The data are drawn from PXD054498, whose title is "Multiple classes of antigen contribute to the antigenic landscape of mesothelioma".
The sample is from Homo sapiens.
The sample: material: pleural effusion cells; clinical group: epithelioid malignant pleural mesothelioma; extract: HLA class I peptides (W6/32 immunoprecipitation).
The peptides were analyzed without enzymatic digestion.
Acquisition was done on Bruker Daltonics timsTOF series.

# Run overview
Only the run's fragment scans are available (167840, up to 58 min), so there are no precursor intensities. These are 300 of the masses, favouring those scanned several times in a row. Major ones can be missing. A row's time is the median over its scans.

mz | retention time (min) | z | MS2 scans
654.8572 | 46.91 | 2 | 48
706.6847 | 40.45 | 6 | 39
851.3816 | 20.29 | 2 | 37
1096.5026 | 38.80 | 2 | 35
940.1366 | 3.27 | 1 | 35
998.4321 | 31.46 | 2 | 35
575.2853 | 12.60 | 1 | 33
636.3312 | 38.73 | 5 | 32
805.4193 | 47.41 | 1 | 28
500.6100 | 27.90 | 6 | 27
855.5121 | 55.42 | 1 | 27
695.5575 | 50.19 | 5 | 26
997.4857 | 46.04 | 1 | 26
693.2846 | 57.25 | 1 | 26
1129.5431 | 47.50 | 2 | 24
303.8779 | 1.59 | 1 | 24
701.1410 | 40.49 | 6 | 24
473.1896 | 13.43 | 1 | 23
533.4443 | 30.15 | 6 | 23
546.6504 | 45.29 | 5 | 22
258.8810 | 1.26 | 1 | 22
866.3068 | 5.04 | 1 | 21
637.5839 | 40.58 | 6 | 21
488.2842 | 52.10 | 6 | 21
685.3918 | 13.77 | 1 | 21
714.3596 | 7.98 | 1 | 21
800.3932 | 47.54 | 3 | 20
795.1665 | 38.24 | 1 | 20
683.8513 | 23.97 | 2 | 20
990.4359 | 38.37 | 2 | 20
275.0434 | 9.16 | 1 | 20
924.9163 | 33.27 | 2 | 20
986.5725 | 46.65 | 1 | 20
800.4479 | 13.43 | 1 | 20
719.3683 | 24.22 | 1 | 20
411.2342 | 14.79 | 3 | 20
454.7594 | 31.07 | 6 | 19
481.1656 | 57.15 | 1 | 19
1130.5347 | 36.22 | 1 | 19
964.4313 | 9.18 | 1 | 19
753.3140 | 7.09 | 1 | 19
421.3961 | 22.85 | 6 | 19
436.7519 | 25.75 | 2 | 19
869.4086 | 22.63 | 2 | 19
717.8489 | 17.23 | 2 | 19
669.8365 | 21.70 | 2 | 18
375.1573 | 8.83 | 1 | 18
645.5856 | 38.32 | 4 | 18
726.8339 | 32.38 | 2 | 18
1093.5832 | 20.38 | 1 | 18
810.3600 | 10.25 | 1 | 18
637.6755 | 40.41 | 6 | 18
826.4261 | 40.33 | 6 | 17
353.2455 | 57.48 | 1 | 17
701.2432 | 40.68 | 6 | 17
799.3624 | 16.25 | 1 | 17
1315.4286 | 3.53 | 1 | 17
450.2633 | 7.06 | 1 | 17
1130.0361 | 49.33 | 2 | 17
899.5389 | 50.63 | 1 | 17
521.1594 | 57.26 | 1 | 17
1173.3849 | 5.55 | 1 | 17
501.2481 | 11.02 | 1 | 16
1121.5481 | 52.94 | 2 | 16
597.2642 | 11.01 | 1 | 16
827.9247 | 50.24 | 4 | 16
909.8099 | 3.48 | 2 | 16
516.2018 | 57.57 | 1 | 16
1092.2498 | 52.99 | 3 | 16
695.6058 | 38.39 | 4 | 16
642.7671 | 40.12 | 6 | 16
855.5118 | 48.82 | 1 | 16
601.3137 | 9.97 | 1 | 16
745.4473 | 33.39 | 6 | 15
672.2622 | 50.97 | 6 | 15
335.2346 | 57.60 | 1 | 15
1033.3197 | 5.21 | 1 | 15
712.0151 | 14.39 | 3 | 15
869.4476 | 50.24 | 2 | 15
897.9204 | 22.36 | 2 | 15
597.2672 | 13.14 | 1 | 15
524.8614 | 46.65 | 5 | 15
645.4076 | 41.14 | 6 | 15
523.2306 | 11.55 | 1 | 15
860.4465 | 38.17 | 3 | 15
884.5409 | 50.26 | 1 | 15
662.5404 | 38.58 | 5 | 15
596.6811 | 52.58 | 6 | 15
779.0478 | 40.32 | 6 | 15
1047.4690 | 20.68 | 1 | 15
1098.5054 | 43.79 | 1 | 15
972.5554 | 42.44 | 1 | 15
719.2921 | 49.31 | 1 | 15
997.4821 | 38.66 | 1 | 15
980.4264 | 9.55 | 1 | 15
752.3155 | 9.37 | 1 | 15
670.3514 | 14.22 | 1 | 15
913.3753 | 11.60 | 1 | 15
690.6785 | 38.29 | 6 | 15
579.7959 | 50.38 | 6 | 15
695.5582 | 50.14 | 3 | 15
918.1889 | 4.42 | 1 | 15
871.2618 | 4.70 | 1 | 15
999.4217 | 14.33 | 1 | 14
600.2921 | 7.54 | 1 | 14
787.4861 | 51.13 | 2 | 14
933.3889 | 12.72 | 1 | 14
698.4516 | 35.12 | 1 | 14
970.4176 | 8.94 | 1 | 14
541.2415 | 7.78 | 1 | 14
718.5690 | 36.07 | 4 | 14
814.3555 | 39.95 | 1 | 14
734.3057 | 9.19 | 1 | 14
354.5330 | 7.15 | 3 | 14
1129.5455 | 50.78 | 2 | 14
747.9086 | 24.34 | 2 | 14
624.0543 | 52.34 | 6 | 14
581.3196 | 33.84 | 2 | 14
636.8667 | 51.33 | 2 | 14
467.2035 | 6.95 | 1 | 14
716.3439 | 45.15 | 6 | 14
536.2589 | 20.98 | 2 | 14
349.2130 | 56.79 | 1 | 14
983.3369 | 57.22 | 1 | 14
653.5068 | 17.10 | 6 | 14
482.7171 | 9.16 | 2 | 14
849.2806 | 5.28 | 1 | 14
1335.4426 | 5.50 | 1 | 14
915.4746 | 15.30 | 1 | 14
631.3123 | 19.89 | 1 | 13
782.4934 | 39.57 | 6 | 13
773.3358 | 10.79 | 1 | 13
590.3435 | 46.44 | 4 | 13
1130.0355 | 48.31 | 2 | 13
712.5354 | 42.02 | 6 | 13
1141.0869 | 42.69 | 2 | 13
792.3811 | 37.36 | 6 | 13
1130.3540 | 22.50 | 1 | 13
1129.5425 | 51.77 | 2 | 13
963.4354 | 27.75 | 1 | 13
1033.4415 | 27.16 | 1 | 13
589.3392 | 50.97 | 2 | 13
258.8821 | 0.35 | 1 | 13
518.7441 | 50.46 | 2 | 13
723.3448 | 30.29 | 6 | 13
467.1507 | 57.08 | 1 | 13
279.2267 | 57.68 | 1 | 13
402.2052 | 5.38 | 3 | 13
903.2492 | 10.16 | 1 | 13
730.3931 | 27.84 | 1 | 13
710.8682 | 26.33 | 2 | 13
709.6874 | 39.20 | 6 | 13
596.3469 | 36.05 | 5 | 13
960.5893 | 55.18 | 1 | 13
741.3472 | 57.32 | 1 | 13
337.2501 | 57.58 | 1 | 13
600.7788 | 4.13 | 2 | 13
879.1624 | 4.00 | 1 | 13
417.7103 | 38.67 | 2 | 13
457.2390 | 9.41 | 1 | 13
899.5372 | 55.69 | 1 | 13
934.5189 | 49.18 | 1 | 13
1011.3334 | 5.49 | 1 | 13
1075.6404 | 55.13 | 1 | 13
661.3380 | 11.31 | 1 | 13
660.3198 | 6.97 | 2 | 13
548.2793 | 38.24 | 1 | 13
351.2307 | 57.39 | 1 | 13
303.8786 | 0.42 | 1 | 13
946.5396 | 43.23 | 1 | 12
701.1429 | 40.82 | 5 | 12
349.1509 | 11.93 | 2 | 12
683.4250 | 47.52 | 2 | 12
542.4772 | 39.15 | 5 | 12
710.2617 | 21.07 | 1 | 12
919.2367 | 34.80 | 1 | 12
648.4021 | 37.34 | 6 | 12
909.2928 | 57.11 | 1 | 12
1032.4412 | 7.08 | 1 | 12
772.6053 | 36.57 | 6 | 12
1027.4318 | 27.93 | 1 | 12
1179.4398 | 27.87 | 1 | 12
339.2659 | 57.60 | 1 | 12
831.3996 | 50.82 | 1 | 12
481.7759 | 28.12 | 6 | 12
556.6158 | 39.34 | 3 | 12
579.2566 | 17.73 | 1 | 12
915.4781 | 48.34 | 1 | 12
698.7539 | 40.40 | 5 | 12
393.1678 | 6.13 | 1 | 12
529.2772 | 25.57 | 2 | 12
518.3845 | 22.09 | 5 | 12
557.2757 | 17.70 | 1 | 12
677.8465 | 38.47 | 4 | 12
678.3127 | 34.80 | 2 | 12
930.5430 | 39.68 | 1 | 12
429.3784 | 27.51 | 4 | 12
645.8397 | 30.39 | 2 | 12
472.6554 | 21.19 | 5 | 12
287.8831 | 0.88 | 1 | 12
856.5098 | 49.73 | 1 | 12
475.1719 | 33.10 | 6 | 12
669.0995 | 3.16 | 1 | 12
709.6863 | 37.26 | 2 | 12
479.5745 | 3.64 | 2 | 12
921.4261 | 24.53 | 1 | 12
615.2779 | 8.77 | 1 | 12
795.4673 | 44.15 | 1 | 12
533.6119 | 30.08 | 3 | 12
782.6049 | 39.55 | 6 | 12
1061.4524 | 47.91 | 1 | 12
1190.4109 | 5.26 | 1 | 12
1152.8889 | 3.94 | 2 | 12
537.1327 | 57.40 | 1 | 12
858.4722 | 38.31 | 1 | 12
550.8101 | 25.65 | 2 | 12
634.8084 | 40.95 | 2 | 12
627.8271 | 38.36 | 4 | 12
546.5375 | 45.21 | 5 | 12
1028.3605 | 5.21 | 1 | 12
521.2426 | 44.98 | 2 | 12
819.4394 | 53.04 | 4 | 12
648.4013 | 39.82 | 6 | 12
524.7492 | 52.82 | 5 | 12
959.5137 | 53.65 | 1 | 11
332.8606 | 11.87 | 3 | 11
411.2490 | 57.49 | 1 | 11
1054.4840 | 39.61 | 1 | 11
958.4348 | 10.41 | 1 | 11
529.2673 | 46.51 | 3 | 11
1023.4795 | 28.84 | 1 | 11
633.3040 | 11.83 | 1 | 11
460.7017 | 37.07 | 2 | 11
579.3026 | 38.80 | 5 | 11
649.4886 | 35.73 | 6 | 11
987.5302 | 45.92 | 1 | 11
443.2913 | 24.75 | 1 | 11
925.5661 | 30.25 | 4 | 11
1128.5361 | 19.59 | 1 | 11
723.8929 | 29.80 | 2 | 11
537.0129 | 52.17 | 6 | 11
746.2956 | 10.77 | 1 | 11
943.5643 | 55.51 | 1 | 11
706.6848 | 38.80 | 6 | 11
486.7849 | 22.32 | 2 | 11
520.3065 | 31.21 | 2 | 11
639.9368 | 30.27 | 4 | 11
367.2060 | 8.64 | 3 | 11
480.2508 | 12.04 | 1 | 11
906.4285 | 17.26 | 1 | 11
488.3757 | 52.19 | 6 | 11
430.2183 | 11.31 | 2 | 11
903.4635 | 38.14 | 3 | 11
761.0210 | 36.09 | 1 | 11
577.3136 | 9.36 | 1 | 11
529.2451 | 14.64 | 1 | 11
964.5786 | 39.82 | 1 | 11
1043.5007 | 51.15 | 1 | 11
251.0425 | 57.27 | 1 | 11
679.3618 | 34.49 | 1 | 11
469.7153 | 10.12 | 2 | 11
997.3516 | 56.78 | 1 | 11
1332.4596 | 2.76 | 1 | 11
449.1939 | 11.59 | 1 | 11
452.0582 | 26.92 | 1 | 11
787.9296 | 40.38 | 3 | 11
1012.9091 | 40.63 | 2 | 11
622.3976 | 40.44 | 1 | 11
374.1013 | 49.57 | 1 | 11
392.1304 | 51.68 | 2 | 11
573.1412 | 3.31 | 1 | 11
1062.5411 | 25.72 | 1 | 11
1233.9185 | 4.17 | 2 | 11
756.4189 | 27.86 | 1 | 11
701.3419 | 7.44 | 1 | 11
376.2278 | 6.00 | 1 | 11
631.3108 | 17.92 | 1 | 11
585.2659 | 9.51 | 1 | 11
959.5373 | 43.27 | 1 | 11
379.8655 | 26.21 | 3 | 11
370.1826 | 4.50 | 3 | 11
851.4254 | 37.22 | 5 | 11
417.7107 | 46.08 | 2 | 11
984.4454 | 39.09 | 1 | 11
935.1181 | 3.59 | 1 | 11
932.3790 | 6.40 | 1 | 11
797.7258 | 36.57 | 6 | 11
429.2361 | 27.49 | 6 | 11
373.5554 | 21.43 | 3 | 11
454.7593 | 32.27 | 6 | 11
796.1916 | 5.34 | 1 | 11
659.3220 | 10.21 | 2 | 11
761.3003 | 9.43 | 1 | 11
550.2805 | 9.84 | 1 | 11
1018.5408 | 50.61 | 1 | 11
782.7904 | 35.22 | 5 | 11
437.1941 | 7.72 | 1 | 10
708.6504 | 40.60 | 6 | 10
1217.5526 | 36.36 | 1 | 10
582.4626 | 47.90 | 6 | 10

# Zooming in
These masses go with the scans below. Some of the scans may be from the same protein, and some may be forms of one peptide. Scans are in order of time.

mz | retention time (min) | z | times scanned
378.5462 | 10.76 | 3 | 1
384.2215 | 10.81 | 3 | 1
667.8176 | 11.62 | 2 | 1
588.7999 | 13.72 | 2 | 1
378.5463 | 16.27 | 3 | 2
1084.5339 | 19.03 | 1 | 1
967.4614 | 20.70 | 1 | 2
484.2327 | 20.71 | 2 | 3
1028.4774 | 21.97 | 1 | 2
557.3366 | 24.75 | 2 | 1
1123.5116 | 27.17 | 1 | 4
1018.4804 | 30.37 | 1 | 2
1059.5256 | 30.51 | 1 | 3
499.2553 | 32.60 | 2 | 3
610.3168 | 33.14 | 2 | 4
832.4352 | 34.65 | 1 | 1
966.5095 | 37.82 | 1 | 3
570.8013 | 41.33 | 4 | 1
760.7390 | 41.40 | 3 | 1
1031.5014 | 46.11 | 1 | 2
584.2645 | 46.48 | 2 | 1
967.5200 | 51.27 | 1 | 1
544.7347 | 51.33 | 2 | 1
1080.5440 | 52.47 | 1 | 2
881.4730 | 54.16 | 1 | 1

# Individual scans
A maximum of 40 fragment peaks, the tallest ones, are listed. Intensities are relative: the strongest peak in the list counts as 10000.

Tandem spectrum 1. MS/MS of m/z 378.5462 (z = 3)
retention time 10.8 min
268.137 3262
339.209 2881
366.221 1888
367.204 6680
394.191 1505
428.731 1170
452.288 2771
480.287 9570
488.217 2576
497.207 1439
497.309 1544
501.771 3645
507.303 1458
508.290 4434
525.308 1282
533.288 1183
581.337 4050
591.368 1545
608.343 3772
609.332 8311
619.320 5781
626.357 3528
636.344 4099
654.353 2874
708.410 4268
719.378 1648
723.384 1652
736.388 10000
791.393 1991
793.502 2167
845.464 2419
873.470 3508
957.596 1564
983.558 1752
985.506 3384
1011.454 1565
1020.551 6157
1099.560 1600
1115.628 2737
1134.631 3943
Candidate sequences: {"[Gln->pyro-Glu]-QRVLEQHKL": "90%"}
Protein: Moesin (MSN, P26038) (or a close relative)
Identified fragments:
- 268.137: b2
- 339.209: a3
- 367.204: b3
- 452.288: a4
- 480.287: b4
- 501.771: b8 2+
- 507.303: y4-H2O
- 525.308: y4
- 581.337: a5
- 609.332: b5
- 636.344: y5-H2O
- 654.353: y5
- 719.378: b6-H2O
- 985.506: b8-NH3

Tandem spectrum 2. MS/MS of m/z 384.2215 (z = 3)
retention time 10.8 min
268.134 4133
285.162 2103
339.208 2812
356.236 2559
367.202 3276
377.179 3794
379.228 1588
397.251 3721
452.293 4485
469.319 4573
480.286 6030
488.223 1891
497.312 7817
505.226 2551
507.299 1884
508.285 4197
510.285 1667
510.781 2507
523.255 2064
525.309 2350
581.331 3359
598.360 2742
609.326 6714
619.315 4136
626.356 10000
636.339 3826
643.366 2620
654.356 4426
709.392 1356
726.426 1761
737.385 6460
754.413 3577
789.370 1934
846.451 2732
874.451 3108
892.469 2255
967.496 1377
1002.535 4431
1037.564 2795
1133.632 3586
Compared with scan 1, this peptide measures about 17.03 Da heavier. The peaks in common include that scan's y4 and y5. Shifted by that mass, divided by the ion's charge: scan 1's b2 to 285.162, b4 to 497.312, b5 to 626.356, b8 2+ to 510.285.
Candidate sequences: {"QRVLEQHKL": "90%"}
Protein: Moesin (MSN, P26038) (or a close relative)
Identified fragments:
- 268.134: b2-NH3
- 285.162: b2
- 356.236: a3
- 367.202: b3-NH3
- 397.251: y3
- 469.319: a4
- 480.286: b4-NH3
- 497.312: b4
- 507.299: y4-H2O
- 508.285: y4-NH3
- 510.285: b8 2+
- 523.255: internal EQHK
- 525.309: y4
- 598.360: a5
- 609.326: b5-NH3
- 626.356: b5
- 636.339: y5-H2O
- 654.356: y5
- 726.426: a6
- 737.385: b6-NH3
- 754.413: b6
- 874.451: b7-NH3
- 1002.535: b8-NH3

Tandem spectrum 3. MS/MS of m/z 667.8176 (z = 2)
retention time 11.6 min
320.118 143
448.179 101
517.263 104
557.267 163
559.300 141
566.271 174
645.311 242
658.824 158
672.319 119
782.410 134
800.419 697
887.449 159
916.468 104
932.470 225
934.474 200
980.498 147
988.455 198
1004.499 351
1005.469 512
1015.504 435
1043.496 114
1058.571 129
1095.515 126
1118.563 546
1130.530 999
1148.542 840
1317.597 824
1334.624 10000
Candidate sequences: {"SEIGREKSQDW": "99%"}
Protein: 3'-5' RNA helicase YTHDC2 (YTHDC2, Q9H6S0)
Identified fragments:
- 320.118: y2
- 448.179: y3
- 672.319: b6
- 782.410: b7-H2O
- 800.419: b7
- 887.449: b8
- 1005.469: y8
- 1015.504: b9
- 1118.563: y9
- 1130.530: b10
- 1334.624: precursor

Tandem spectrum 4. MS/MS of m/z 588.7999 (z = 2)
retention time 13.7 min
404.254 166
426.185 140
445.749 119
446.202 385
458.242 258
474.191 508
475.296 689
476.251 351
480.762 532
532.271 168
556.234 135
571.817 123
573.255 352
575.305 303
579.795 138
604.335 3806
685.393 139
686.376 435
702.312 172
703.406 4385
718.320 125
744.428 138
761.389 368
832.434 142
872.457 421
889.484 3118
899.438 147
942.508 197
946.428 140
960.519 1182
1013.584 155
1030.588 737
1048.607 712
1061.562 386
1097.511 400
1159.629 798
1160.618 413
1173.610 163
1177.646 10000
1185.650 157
Candidate sequences: {"DTAWVEATRK": "99%"}
Protein: COP9 signalosome complex subunit 1 (GPS1, Q13098)
Identified fragments:
- 404.254: y3
- 446.202: a4
- 458.242: internal TAWV
- 474.191: b4
- 475.296: y4
- 480.762: y8 2+
- 573.255: b5
- 579.795: precursor-H2O 2+
- 604.335: y5
- 685.393: y6-H2O
- 686.376: y6-NH3
- 702.312: b6
- 703.406: y6
- 872.457: y7-NH3
- 889.484: y7
- 942.508: y8-H2O
- 960.519: y8
- 1061.562: y9

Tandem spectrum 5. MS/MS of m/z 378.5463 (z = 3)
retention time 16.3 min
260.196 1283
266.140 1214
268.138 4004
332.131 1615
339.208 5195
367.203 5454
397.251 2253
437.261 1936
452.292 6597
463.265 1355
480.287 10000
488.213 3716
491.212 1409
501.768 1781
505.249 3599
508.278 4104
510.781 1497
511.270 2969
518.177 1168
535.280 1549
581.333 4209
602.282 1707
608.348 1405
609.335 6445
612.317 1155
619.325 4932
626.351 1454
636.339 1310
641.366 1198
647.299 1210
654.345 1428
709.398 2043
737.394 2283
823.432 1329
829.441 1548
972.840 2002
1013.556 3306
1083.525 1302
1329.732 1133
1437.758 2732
Same precursor as scan 1, but 5 min later. Recurring here: that scan's b2, b3, b4, b5, b8 2+ and y5.
Candidate sequences: {"[Gln->pyro-Glu]-QRVLEQHKL": "99%"}
Protein: Moesin (MSN, P26038) (or a close relative)
Identified fragments:
- 260.196: y2
- 268.138: b2
- 339.208: a3
- 367.203: b3
- 397.251: y3
- 452.292: a4
- 463.265: b4-NH3
- 480.287: b4
- 501.768: b8 2+
- 508.278: y4-NH3
- 581.333: a5
- 609.335: b5
- 636.339: y5-H2O
- 654.345: y5
- 709.398: a6
- 737.394: b6

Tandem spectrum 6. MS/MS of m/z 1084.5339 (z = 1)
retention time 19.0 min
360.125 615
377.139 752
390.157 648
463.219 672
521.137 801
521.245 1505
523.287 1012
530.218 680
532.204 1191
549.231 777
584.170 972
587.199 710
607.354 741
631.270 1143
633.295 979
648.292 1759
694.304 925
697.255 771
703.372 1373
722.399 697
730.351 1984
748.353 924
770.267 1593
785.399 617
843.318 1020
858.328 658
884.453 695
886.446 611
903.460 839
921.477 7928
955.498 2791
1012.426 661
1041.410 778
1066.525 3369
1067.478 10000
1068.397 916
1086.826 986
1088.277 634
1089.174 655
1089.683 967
Candidate sequences: {"EAYNAVVRY": "99%"}
Protein: Formin-like protein 3 (FMNL3, Q8IVF7)
Identified fragments:
- 532.204: b5-NH3
- 549.231: b5
- 607.354: y5
- 631.270: b6-NH3
- 648.292: b6
- 730.351: b7-NH3
- 884.453: y7
- 886.446: b8-NH3
- 903.460: b8
- 955.498: y8
- 1066.525: precursor-H2O

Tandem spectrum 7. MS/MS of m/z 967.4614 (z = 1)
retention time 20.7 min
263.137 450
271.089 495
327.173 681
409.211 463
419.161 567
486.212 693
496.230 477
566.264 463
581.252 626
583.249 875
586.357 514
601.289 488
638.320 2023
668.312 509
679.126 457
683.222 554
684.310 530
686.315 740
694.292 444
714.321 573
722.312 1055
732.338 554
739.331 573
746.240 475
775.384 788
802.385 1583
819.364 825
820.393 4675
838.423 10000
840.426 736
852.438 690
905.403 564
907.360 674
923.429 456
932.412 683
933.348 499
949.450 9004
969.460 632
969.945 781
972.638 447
Candidate sequences: {"EVRTGGMAF": "98%"}
Protein: Fatty acid synthase (FASN, P49327)
Identified fragments:
- 583.249: y6
- 714.321: b7-NH3
- 722.312: y7-NH3
- 739.331: y7
- 802.385: b8
- 820.393: y8-H2O
- 838.423: y8
- 949.450: precursor-H2O

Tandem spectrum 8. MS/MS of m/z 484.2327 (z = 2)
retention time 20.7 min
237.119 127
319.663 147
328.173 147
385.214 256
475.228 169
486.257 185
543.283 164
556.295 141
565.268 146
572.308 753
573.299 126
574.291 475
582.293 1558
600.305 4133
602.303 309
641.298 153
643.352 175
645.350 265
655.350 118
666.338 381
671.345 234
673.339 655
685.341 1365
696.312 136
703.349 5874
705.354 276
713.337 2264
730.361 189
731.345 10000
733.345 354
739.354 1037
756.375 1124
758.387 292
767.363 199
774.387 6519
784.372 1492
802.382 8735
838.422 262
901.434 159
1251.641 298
Candidate sequences: {"EVRTGGMAF": "99%"}
Protein: Fatty acid synthase (FASN, P49327)
Identified fragments:
- 237.119: y2
- 385.214: b3
- 475.228: precursor-H2O 2+
- 486.257: b4
- 543.283: b5
- 572.308: a6
- 582.293: b6-H2O
- 600.305: b6
- 703.349: a7
- 713.337: b7-H2O
- 731.345: b7
- 739.354: y7
- 774.387: a8
- 784.372: b8-H2O
- 802.382: b8
- 838.422: y8

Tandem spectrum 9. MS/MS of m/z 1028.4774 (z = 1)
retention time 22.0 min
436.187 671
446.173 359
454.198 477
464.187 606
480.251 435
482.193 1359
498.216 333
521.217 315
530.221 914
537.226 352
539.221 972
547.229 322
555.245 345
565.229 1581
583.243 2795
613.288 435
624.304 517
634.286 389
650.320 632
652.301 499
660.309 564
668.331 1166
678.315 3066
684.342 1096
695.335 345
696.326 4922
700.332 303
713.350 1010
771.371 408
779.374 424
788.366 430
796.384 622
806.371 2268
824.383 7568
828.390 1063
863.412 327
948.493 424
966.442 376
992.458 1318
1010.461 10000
Candidate sequences: {"EAGSHTLQW": "99%"}
Protein: HLA class I histocompatibility antigen, alpha chain E (HLA-E, P13747)
Identified fragments:
- 454.198: a5
- 464.187: b5-H2O
- 480.251: internal HTLQ
- 482.193: b5
- 555.245: a6
- 565.229: b6-H2O
- 583.243: b6
- 668.331: a7
- 678.315: b7-H2O
- 684.342: y5
- 696.326: b7
- 771.371: y6
- 796.384: a8
- 806.371: b8-H2O
- 824.383: b8
- 828.390: y7
- 1010.461: precursor-H2O

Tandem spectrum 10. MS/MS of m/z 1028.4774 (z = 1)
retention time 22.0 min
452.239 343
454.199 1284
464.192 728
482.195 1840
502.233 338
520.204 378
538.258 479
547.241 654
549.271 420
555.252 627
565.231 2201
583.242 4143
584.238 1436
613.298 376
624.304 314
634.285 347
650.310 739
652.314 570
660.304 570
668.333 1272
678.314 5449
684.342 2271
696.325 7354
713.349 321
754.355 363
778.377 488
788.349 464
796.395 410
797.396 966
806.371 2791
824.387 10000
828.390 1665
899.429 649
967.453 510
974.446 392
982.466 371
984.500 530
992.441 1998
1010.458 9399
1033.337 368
Same precursor as scan 9 and at about the same time. Recurring here: scan 9's b5, b6, b7, b8, y5 and y7.
Candidate sequences: {"EAGSHTLQW": "99%"}
Protein: HLA class I histocompatibility antigen, alpha chain E (HLA-E, P13747)
Identified fragments:
- 454.199: a5
- 482.195: b5
- 555.252: a6
- 565.231: b6-H2O
- 583.242: b6
- 584.238: b6 iso1
- 668.333: a7
- 678.314: b7-H2O
- 684.342: y5
- 696.325: b7
- 796.395: a8
- 806.371: b8-H2O
- 824.387: b8
- 828.390: y7
- 899.429: y8
- 1010.458: precursor-H2O

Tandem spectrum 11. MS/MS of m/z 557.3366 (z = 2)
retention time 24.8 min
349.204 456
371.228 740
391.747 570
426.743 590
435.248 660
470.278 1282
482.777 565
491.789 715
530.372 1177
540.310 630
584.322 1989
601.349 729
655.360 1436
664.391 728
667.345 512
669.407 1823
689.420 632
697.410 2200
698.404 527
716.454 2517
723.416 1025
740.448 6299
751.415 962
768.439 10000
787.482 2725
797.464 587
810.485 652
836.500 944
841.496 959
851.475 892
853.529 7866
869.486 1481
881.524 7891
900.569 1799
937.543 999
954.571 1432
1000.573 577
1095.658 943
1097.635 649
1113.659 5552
Candidate sequences: {"NRAKNLAITL": "99%"}
Protein: Formin-like protein 3 (FMNL3, Q8IVF7) (or a close relative)
Identified fragments:
- 349.204: b6 2+
- 470.278: b4
- 482.777: b9-H2O 2+
- 491.789: b9 2+
- 584.322: b5
- 669.407: a6
- 697.410: b6
- 698.404: b6 iso1
- 740.448: a7
- 751.415: b7-NH3
- 768.439: b7
- 853.529: a8
- 881.524: b8
- 1113.659: precursor

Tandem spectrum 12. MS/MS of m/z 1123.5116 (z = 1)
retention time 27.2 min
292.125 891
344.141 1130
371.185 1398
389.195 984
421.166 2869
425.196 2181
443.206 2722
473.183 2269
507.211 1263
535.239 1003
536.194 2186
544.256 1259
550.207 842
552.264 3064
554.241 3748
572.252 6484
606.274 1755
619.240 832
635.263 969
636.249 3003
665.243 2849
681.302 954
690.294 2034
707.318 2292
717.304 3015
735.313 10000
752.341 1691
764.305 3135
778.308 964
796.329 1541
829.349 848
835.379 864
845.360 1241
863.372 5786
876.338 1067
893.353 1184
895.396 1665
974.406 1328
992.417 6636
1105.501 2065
Candidate sequences: {"EVVDEYQEL": "99%"}
Protein: Exocyst complex component 1 (EXOC1, Q9NV70)
Identified fragments:
- 292.125: internal YQ
- 344.141: internal VDE
- 371.185: y3-H2O
- 389.195: y3
- 421.166: internal EYQ
- 425.196: b4-H2O
- 443.206: b4
- 507.211: internal VDEY
- 535.239: y4-NH3
- 536.194: internal DEYQ
- 544.256: a5
- 550.207: internal EYQE
- 552.264: y4
- 554.241: b5-H2O
- 572.252: b5
- 681.302: y5
- 707.318: a6
- 717.304: b6-H2O
- 735.313: b6
- 796.329: y6
- 835.379: a7
- 845.360: b7-H2O
- 863.372: b7
- 895.396: y7
- 974.406: b8-H2O
- 992.417: b8
- 1105.501: precursor-H2O

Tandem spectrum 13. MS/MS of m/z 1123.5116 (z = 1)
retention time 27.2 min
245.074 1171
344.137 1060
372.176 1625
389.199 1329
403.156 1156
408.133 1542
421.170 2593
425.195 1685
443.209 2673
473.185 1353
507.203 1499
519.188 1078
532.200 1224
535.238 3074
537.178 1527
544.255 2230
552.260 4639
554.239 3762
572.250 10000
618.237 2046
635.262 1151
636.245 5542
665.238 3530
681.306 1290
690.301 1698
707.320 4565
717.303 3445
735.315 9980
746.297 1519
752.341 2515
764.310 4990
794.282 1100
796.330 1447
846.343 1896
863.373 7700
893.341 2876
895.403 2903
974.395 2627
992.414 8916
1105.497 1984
The same precursor as scan 12 and at about the same time. Shared peaks include that scan's b6, b7, b8, y3, y4, y5, y6 and y7.
Candidate sequences: {"EVVDEYQEL": "99%"}
Protein: Exocyst complex component 1 (EXOC1, Q9NV70)
Identified fragments:
- 245.074: internal DE
- 344.137: internal VDE
- 389.199: y3
- 403.156: internal EYQ-H2O
- 408.133: internal DEY
- 421.170: internal EYQ
- 425.195: b4-H2O
- 443.209: b4
- 507.203: internal VDEY
- 535.238: y4-NH3
- 544.255: a5
- 552.260: y4
- 554.239: b5-H2O
- 572.250: b5
- 681.306: y5
- 707.320: a6
- 717.303: b6-H2O
- 735.315: b6
- 796.330: y6
- 846.343: b7-NH3
- 863.373: b7
- 895.403: y7
- 974.395: b8-H2O
- 992.414: b8
- 1105.497: precursor-H2O

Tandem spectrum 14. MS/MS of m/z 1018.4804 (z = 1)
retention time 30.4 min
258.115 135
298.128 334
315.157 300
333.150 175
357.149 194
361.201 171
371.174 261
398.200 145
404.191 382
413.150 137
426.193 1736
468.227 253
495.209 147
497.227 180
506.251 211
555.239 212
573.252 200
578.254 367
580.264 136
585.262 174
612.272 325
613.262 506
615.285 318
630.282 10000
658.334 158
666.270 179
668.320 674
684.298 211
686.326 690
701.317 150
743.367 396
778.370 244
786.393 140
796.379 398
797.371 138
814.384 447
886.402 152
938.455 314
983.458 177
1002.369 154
Candidate sequences: {"STSIPEAQW": "99%"}
Protein: Fatty acid synthase (FASN, P49327)
Identified fragments:
- 333.150: y2
- 404.191: y3
- 426.193: internal PEAQ
- 468.227: b5-H2O
- 612.272: y5-H2O
- 613.262: y5-NH3
- 615.285: b6
- 630.282: y5
- 658.334: a7
- 668.320: b7-H2O
- 686.326: b7
- 743.367: y6
- 786.393: a8
- 796.379: b8-H2O
- 797.371: b8-NH3
- 814.384: b8

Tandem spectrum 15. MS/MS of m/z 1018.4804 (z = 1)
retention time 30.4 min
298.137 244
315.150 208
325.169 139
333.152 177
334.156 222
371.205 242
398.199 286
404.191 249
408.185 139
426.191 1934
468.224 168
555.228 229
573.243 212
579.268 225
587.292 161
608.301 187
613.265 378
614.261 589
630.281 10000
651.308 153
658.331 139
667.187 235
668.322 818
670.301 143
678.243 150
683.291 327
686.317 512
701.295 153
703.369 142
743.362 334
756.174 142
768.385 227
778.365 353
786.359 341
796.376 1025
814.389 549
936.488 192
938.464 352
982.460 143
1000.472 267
Same precursor as scan 14 and at about the same time. The peaks in common include that scan's b7, b8, y2, y3, y5 and y6.
Candidate sequences: {"STSIPEAQW": "99%"}
Protein: Fatty acid synthase (FASN, P49327)
Identified fragments:
- 298.137: internal PEA
- 333.152: y2
- 404.191: y3
- 426.191: internal PEAQ
- 613.265: y5-NH3
- 630.281: y5
- 658.331: a7
- 668.322: b7-H2O
- 686.317: b7
- 743.362: y6
- 796.376: b8-H2O
- 814.389: b8
- 1000.472: precursor-H2O

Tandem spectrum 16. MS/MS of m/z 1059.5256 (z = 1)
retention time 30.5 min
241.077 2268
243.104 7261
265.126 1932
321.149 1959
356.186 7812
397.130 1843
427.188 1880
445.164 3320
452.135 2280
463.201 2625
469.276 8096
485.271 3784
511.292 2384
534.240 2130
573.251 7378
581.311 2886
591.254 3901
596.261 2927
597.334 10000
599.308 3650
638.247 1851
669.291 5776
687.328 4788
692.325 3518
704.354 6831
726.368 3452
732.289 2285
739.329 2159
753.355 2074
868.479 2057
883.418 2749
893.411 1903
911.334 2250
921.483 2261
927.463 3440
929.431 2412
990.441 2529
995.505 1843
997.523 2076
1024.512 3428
Candidate sequences: {"NQLLQEDSL": "99%"}
Protein: Proteasome activator complex subunit 2 (PSME2, Q9UL46)
Identified fragments:
- 243.104: b2
- 356.186: b3
- 463.201: y4
- 469.276: b4
- 573.251: y5-H2O
- 591.254: y5
- 597.334: b5
- 687.328: y6-NH3
- 704.354: y6
- 726.368: b6
- 927.463: y8-H2O

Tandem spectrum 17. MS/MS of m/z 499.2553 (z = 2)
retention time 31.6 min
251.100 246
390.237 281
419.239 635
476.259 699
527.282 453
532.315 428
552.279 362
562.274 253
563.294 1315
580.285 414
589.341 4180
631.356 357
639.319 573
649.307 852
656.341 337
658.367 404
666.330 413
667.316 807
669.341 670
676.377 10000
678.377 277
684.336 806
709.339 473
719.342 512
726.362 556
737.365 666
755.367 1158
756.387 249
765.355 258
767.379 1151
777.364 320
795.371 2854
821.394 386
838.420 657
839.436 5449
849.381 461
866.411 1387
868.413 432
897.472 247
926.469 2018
Candidate sequences: {"ASYSGLMRI": "99%"}
Protein: COP9 signalosome complex subunit 1 (GPS1, Q13098)
Identified fragments:
- 251.100: internal SY
- 419.239: y3
- 532.315: y4
- 589.341: y5
- 658.367: y6-H2O
- 676.377: y6
- 838.420: a8
- 839.436: y7
- 849.381: b8-NH3
- 866.411: b8
- 926.469: y8

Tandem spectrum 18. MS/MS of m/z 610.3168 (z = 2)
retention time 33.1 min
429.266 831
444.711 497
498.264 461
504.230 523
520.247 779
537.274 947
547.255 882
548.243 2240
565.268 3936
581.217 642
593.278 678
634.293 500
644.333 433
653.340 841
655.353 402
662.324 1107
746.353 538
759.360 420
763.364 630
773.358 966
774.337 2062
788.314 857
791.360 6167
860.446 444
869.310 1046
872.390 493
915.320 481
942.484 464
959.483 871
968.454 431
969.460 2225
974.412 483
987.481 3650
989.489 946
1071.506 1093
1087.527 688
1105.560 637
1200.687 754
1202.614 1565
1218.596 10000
Candidate sequences: {"QHEGLPEPVTL": "95%"}
Protein: HLA class I histocompatibility antigen, alpha chain E (HLA-E, P13747)
Identified fragments:
- 429.266: y4
- 444.711: b8 2+
- 537.274: y10-H2O 2+
- 547.255: b5-H2O
- 548.243: b5-NH3
- 565.268: b5
- 655.353: y6
- 662.324: b6
- 763.364: a7
- 773.358: b7-H2O
- 774.337: b7-NH3
- 791.360: b7
- 959.483: a9
- 969.460: b9-H2O
- 987.481: b9
- 1071.506: b10-NH3

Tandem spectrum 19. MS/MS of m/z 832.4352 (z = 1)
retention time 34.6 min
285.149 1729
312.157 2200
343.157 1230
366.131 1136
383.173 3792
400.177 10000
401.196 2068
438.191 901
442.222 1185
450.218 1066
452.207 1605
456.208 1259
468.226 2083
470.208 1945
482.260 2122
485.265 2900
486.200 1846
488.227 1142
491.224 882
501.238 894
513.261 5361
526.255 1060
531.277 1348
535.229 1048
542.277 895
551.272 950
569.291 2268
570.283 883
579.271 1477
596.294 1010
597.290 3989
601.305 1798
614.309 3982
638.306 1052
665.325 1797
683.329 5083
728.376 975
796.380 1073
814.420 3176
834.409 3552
Candidate sequences: {"NVADLTSL": "85%", "GNLDITVT": "10%"}
Different peptides fit this precursor.
Protein: Proteasome activator complex subunit 2 (PSME2, Q9UL46)
Identified fragments for the leading candidate:
- 285.149: b3
- 400.177: b4
- 485.265: a5
- 513.261: b5
- 596.294: b6-H2O
- 597.290: b6-NH3
- 601.305: y6-H2O
- 614.309: b6
- 683.329: b7-H2O
- 814.420: precursor-H2O

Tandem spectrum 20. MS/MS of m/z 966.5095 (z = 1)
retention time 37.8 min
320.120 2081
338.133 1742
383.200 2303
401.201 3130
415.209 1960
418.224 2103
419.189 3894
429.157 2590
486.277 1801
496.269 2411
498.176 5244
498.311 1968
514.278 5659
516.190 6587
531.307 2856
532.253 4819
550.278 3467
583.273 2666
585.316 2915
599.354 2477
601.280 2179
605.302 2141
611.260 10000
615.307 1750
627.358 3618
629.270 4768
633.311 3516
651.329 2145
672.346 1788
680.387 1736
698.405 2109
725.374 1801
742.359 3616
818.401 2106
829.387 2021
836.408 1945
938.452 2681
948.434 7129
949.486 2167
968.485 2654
Candidate sequences: {"ETAVLLASY": "99%"}
Protein: Moesin (MSN, P26038) (or a close relative)
Identified fragments:
- 383.200: b4-H2O
- 401.201: b4
- 496.269: b5-H2O
- 514.278: b5
- 627.358: b6
- 680.387: b7-H2O
- 698.405: b7
- 949.486: precursor-NH3

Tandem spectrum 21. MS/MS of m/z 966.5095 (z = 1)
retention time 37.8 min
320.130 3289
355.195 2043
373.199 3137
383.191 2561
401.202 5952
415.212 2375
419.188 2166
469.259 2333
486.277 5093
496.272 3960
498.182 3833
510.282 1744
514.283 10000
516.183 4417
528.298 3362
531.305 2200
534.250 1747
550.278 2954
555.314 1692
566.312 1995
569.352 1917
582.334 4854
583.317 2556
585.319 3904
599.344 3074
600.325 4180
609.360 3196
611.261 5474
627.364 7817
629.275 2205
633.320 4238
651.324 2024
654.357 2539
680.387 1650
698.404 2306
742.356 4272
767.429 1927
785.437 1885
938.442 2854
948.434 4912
The same precursor as scan 20 and at about the same time. Shared peaks include that scan's b4, b5, b6 and b7.
Candidate sequences: {"ETAVLLASY": "99%"}
Protein: Moesin (MSN, P26038) (or a close relative)
Identified fragments:
- 383.191: b4-H2O
- 401.202: b4
- 496.272: b5-H2O
- 514.283: b5
- 566.312: y5
- 609.360: b6-H2O
- 627.364: b6
- 680.387: b7-H2O
- 698.404: b7
- 767.429: b8-H2O
- 785.437: b8

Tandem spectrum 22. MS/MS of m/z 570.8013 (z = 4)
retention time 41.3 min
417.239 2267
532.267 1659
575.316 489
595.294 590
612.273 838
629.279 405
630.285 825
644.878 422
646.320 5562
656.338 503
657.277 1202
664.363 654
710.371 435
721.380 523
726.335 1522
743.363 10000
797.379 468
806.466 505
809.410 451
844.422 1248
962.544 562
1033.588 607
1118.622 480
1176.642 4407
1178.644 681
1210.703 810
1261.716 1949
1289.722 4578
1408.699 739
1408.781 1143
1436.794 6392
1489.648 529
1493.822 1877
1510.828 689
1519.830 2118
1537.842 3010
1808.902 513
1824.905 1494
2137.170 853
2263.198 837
Candidate sequences: {"[Acetyl]-TAIKHALQRDIFTPNDERL": "99%"}
Protein: Exocyst complex component 1 (EXOC1, Q9NV70)
Identified fragments:
- 417.239: y3
- 532.267: y4
- 575.316: b5-H2O
- 612.273: internal PNDER
- 629.279: y5-NH3
- 646.320: y5
- 664.363: b6
- 710.371: b12-NH3 2+
- 726.335: y6-NH3
- 743.363: y6
- 809.410: b14-NH3 2+
- 844.422: y7
- 1033.588: y17 2+
- 1176.642: b10
- 1261.716: a11
- 1289.722: b11
- 1408.781: a12
- 1436.794: b12
- 1519.830: b13-H2O
- 1537.842: b13
- 1824.905: y15
- 2137.170: y18

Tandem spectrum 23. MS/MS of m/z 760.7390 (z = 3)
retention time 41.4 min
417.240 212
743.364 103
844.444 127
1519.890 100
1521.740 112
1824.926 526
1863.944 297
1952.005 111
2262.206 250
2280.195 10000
Same neutral mass as scan 22, at another charge and at about the same time. Shared peaks include that scan's y3, y6 and y15.
Candidate sequences: {"[Acetyl]-TAIKHALQRDIFTPNDERL": "60%"}
Protein: Exocyst complex component 1 (EXOC1, Q9NV70), if the peptide is right
Identified fragments:
- 417.240: y3
- 743.364: y6
- 844.444: y7
- 1519.890: b13-H2O
- 1824.926: y15
- 1863.944: b16
- 2280.195: precursor

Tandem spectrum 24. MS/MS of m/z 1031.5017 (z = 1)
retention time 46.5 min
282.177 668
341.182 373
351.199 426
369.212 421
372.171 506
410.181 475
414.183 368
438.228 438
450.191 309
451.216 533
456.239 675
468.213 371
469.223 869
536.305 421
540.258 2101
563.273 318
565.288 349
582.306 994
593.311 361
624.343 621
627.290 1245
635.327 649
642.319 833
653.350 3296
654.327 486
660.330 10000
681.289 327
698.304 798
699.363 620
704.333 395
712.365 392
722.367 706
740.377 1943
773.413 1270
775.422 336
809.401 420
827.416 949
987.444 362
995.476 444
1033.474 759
Candidate sequences: {"EELPLASSW": "99%"}
Protein: 3'-5' RNA helicase YTHDC2 (YTHDC2, Q9H6S0)
Identified fragments:
- 282.177: internal PLA
- 369.212: internal PLAS
- 372.171: b3
- 450.191: y4
- 451.216: b4-H2O
- 456.239: internal PLASS
- 469.223: b4
- 563.273: y5
- 582.306: b5
- 635.327: b6-H2O
- 642.319: y6-H2O
- 653.350: b6
- 660.330: y6
- 722.367: b7-H2O
- 740.377: b7
- 773.413: y7
- 809.401: b8-H2O
- 827.416: b8

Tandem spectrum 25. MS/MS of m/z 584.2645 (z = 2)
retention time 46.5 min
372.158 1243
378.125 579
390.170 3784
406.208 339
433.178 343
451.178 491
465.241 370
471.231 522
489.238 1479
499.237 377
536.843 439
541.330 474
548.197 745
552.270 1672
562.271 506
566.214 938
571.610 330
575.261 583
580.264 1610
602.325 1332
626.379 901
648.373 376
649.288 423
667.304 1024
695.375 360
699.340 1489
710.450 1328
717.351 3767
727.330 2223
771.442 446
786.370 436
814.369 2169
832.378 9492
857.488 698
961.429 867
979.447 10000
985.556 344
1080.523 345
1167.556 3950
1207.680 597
Candidate sequences: {"STFDDIVHSF": "99%"}
Protein: Fatty acid synthase (FASN, P49327)
Identified fragments:
- 372.158: y3-H2O
- 378.125: internal FDD
- 390.170: y3
- 451.178: b4
- 465.241: internal DIVH
- 471.231: y4-H2O
- 489.238: y4
- 548.197: b5-H2O
- 566.214: b5
- 575.261: precursor-H2O 2+
- 602.325: y5
- 699.340: y6-H2O
- 717.351: y6
- 814.369: y7-H2O
- 832.378: y7
- 961.429: y8-H2O
- 979.447: y8

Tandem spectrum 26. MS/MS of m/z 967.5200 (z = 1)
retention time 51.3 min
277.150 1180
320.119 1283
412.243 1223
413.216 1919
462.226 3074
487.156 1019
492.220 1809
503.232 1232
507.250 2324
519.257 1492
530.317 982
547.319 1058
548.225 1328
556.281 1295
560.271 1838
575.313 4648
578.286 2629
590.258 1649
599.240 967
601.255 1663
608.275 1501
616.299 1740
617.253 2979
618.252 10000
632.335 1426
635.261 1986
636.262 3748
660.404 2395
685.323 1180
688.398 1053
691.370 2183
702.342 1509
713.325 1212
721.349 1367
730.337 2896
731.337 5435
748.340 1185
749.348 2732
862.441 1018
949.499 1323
Candidate sequences: {"YIIAGGLGGF": "99%"}
Protein: Fatty acid synthase (FASN, P49327)
Identified fragments:
- 277.150: b2
- 507.250: y6
- 547.319: a6
- 575.313: b6
- 578.286: y7
- 660.404: a7
- 688.398: b7
- 691.370: y8
- 949.499: precursor-H2O

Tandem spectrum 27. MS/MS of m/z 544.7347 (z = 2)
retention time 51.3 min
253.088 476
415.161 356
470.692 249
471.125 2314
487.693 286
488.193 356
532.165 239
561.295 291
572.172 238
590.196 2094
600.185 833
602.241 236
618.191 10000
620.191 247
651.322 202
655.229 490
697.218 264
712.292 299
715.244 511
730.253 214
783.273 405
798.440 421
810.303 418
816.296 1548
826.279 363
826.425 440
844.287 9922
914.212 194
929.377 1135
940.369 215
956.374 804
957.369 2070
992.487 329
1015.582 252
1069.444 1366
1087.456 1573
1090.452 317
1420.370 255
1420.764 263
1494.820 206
Candidate sequences: {"DHCDFPELL": "99%"}
Protein: COP9 signalosome complex subunit 1 (GPS1, Q13098)
Identified fragments:
- 253.088: b2
- 471.125: b4
- 590.196: a5
- 600.185: b5-H2O
- 618.191: b5
- 715.244: b6
- 816.296: a7
- 826.279: b7-H2O
- 844.287: b7
- 929.377: a8
- 957.369: b8

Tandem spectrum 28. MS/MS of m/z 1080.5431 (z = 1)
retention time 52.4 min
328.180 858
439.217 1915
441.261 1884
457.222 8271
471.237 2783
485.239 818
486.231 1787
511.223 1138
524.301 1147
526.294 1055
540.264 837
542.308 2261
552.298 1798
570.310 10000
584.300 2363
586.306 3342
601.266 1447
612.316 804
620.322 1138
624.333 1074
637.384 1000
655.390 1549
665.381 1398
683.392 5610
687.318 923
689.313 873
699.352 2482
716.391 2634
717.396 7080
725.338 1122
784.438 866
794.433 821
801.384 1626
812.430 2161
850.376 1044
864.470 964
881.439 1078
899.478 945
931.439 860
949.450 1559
Candidate sequences: {"EIVDLLESY": "99%"}
Protein: 3'-5' RNA helicase YTHDC2 (YTHDC2, Q9H6S0)
Identified fragments:
- 328.180: internal IVD
- 439.217: b4-H2O
- 441.261: internal IVDL
- 457.222: b4
- 471.237: internal DLLE
- 511.223: y4
- 542.308: a5
- 552.298: b5-H2O
- 570.310: b5
- 624.333: y5
- 655.390: a6
- 665.381: b6-H2O
- 683.392: b6
- 784.438: a7
- 794.433: b7-H2O
- 812.430: b7
- 881.439: b8-H2O
- 899.478: b8

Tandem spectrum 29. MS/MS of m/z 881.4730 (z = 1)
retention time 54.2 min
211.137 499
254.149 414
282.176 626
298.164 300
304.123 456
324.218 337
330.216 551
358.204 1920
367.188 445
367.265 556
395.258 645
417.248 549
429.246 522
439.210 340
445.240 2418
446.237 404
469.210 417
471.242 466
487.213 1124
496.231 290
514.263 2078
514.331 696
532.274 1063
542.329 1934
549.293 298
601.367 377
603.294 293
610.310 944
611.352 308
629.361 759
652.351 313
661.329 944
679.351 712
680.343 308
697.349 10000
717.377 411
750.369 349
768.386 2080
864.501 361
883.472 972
Candidate sequences: {"LAPLFSSF": "95%"}
Protein: Dolichyl-diphosphooligosaccharide--protein glycosyltransferase subunit STT3A (STT3A, P46977)
Identified fragments:
- 282.176: b3
- 358.204: internal PLF
- 367.265: a4
- 395.258: b4
- 429.246: internal APLF
- 445.240: internal PLFS
- 446.237: internal PLFS iso1
- 469.210: y4-H2O
- 487.213: y4
- 514.331: a5
- 532.274: internal PLFSS
- 542.329: b5
- 601.367: a6
- 611.352: b6-H2O
- 629.361: b6
- 697.349: y6
- 750.369: y7-H2O
- 768.386: y7

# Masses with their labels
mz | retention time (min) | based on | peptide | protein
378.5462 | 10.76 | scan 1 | [Gln->pyro-Glu]-QRVLEQHKL | MSN (or a close relative)
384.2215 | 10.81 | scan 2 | QRVLEQHKL | MSN (or a close relative)
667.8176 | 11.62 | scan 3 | SEIGREKSQDW | YTHDC2
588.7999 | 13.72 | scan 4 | DTAWVEATRK | GPS1
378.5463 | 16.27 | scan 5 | [Gln->pyro-Glu]-QRVLEQHKL | MSN (or a close relative)
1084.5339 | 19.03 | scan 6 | EAYNAVVRY | FMNL3
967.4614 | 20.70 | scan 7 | EVRTGGMAF | FASN
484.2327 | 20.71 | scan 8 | EVRTGGMAF | FASN
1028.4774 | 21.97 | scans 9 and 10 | EAGSHTLQW | HLA-E
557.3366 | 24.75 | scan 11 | NRAKNLAITL | FMNL3 (or a close relative)
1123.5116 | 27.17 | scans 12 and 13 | EVVDEYQEL | EXOC1
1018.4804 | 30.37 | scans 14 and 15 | STSIPEAQW | FASN
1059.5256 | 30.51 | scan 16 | NQLLQEDSL | PSME2
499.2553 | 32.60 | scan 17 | ASYSGLMRI | GPS1
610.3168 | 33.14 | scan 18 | QHEGLPEPVTL | HLA-E
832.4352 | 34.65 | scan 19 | NVADLTSL | PSME2
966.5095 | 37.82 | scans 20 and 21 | ETAVLLASY | MSN (or a close relative)
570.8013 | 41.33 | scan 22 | [Acetyl]-TAIKHALQRDIFTPNDERL | EXOC1
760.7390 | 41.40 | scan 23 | [Acetyl]-TAIKHALQRDIFTPNDERL (uncertain) | EXOC1, if the peptide is right
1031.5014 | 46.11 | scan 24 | EELPLASSW | YTHDC2
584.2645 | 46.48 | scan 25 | STFDDIVHSF | FASN
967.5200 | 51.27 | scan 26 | YIIAGGLGGF | FASN
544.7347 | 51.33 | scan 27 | DHCDFPELL | GPS1
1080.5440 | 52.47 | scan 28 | EIVDLLESY | YTHDC2
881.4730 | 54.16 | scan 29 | LAPLFSSF | STT3A

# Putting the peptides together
- Scans 1, 2, 5, 20 and 21: 2 peptides of Moesin (MSN, P26038). These scans cover residues 120-128 and 155-163 of its 577 residues. Each could also come from a close relative.
- Scans 3, 24 and 28: 3 peptides of 3'-5' RNA helicase YTHDC2 (YTHDC2, Q9H6S0). These scans cover residues 554-562, 1185-1193 and 1350-1360 of its 1430 residues.
- Scans 4, 17 and 27: 3 peptides of COP9 signalosome complex subunit 1 (GPS1, Q13098). These scans cover residues 49-57, 127-136 and 276-284 of its 491 residues.
- Scans 6 and 11: 2 peptides of Formin-like protein 3 (FMNL3, Q8IVF7). These scans cover residues 642-651 and 893-901 of its 1028 residues. 1 of the peptides could also come from a close relative.
- Scans 7, 8, 14, 15, 25 and 26: 4 peptides of Fatty acid synthase (FASN, P49327). These scans cover residues 544-553, 674-682, 714-722 and 1887-1896 of its 2511 residues.
- Scans 9, 10 and 18: 2 peptides of HLA class I histocompatibility antigen, alpha chain E (HLA-E, P13747). These scans cover residues 110-118 and 283-293 of its 358 residues.
- Scans 12, 13 and 22: 2 peptides of Exocyst complex component 1 (EXOC1, Q9NV70). These scans cover residues 2-20 and 155-163 of its 894 residues. Scan 23 may belong here too.
- Scans 16 and 19: 2 peptides of Proteasome activator complex subunit 2 (PSME2, Q9UL46). These scans cover residues 44-60 of its 239 residues.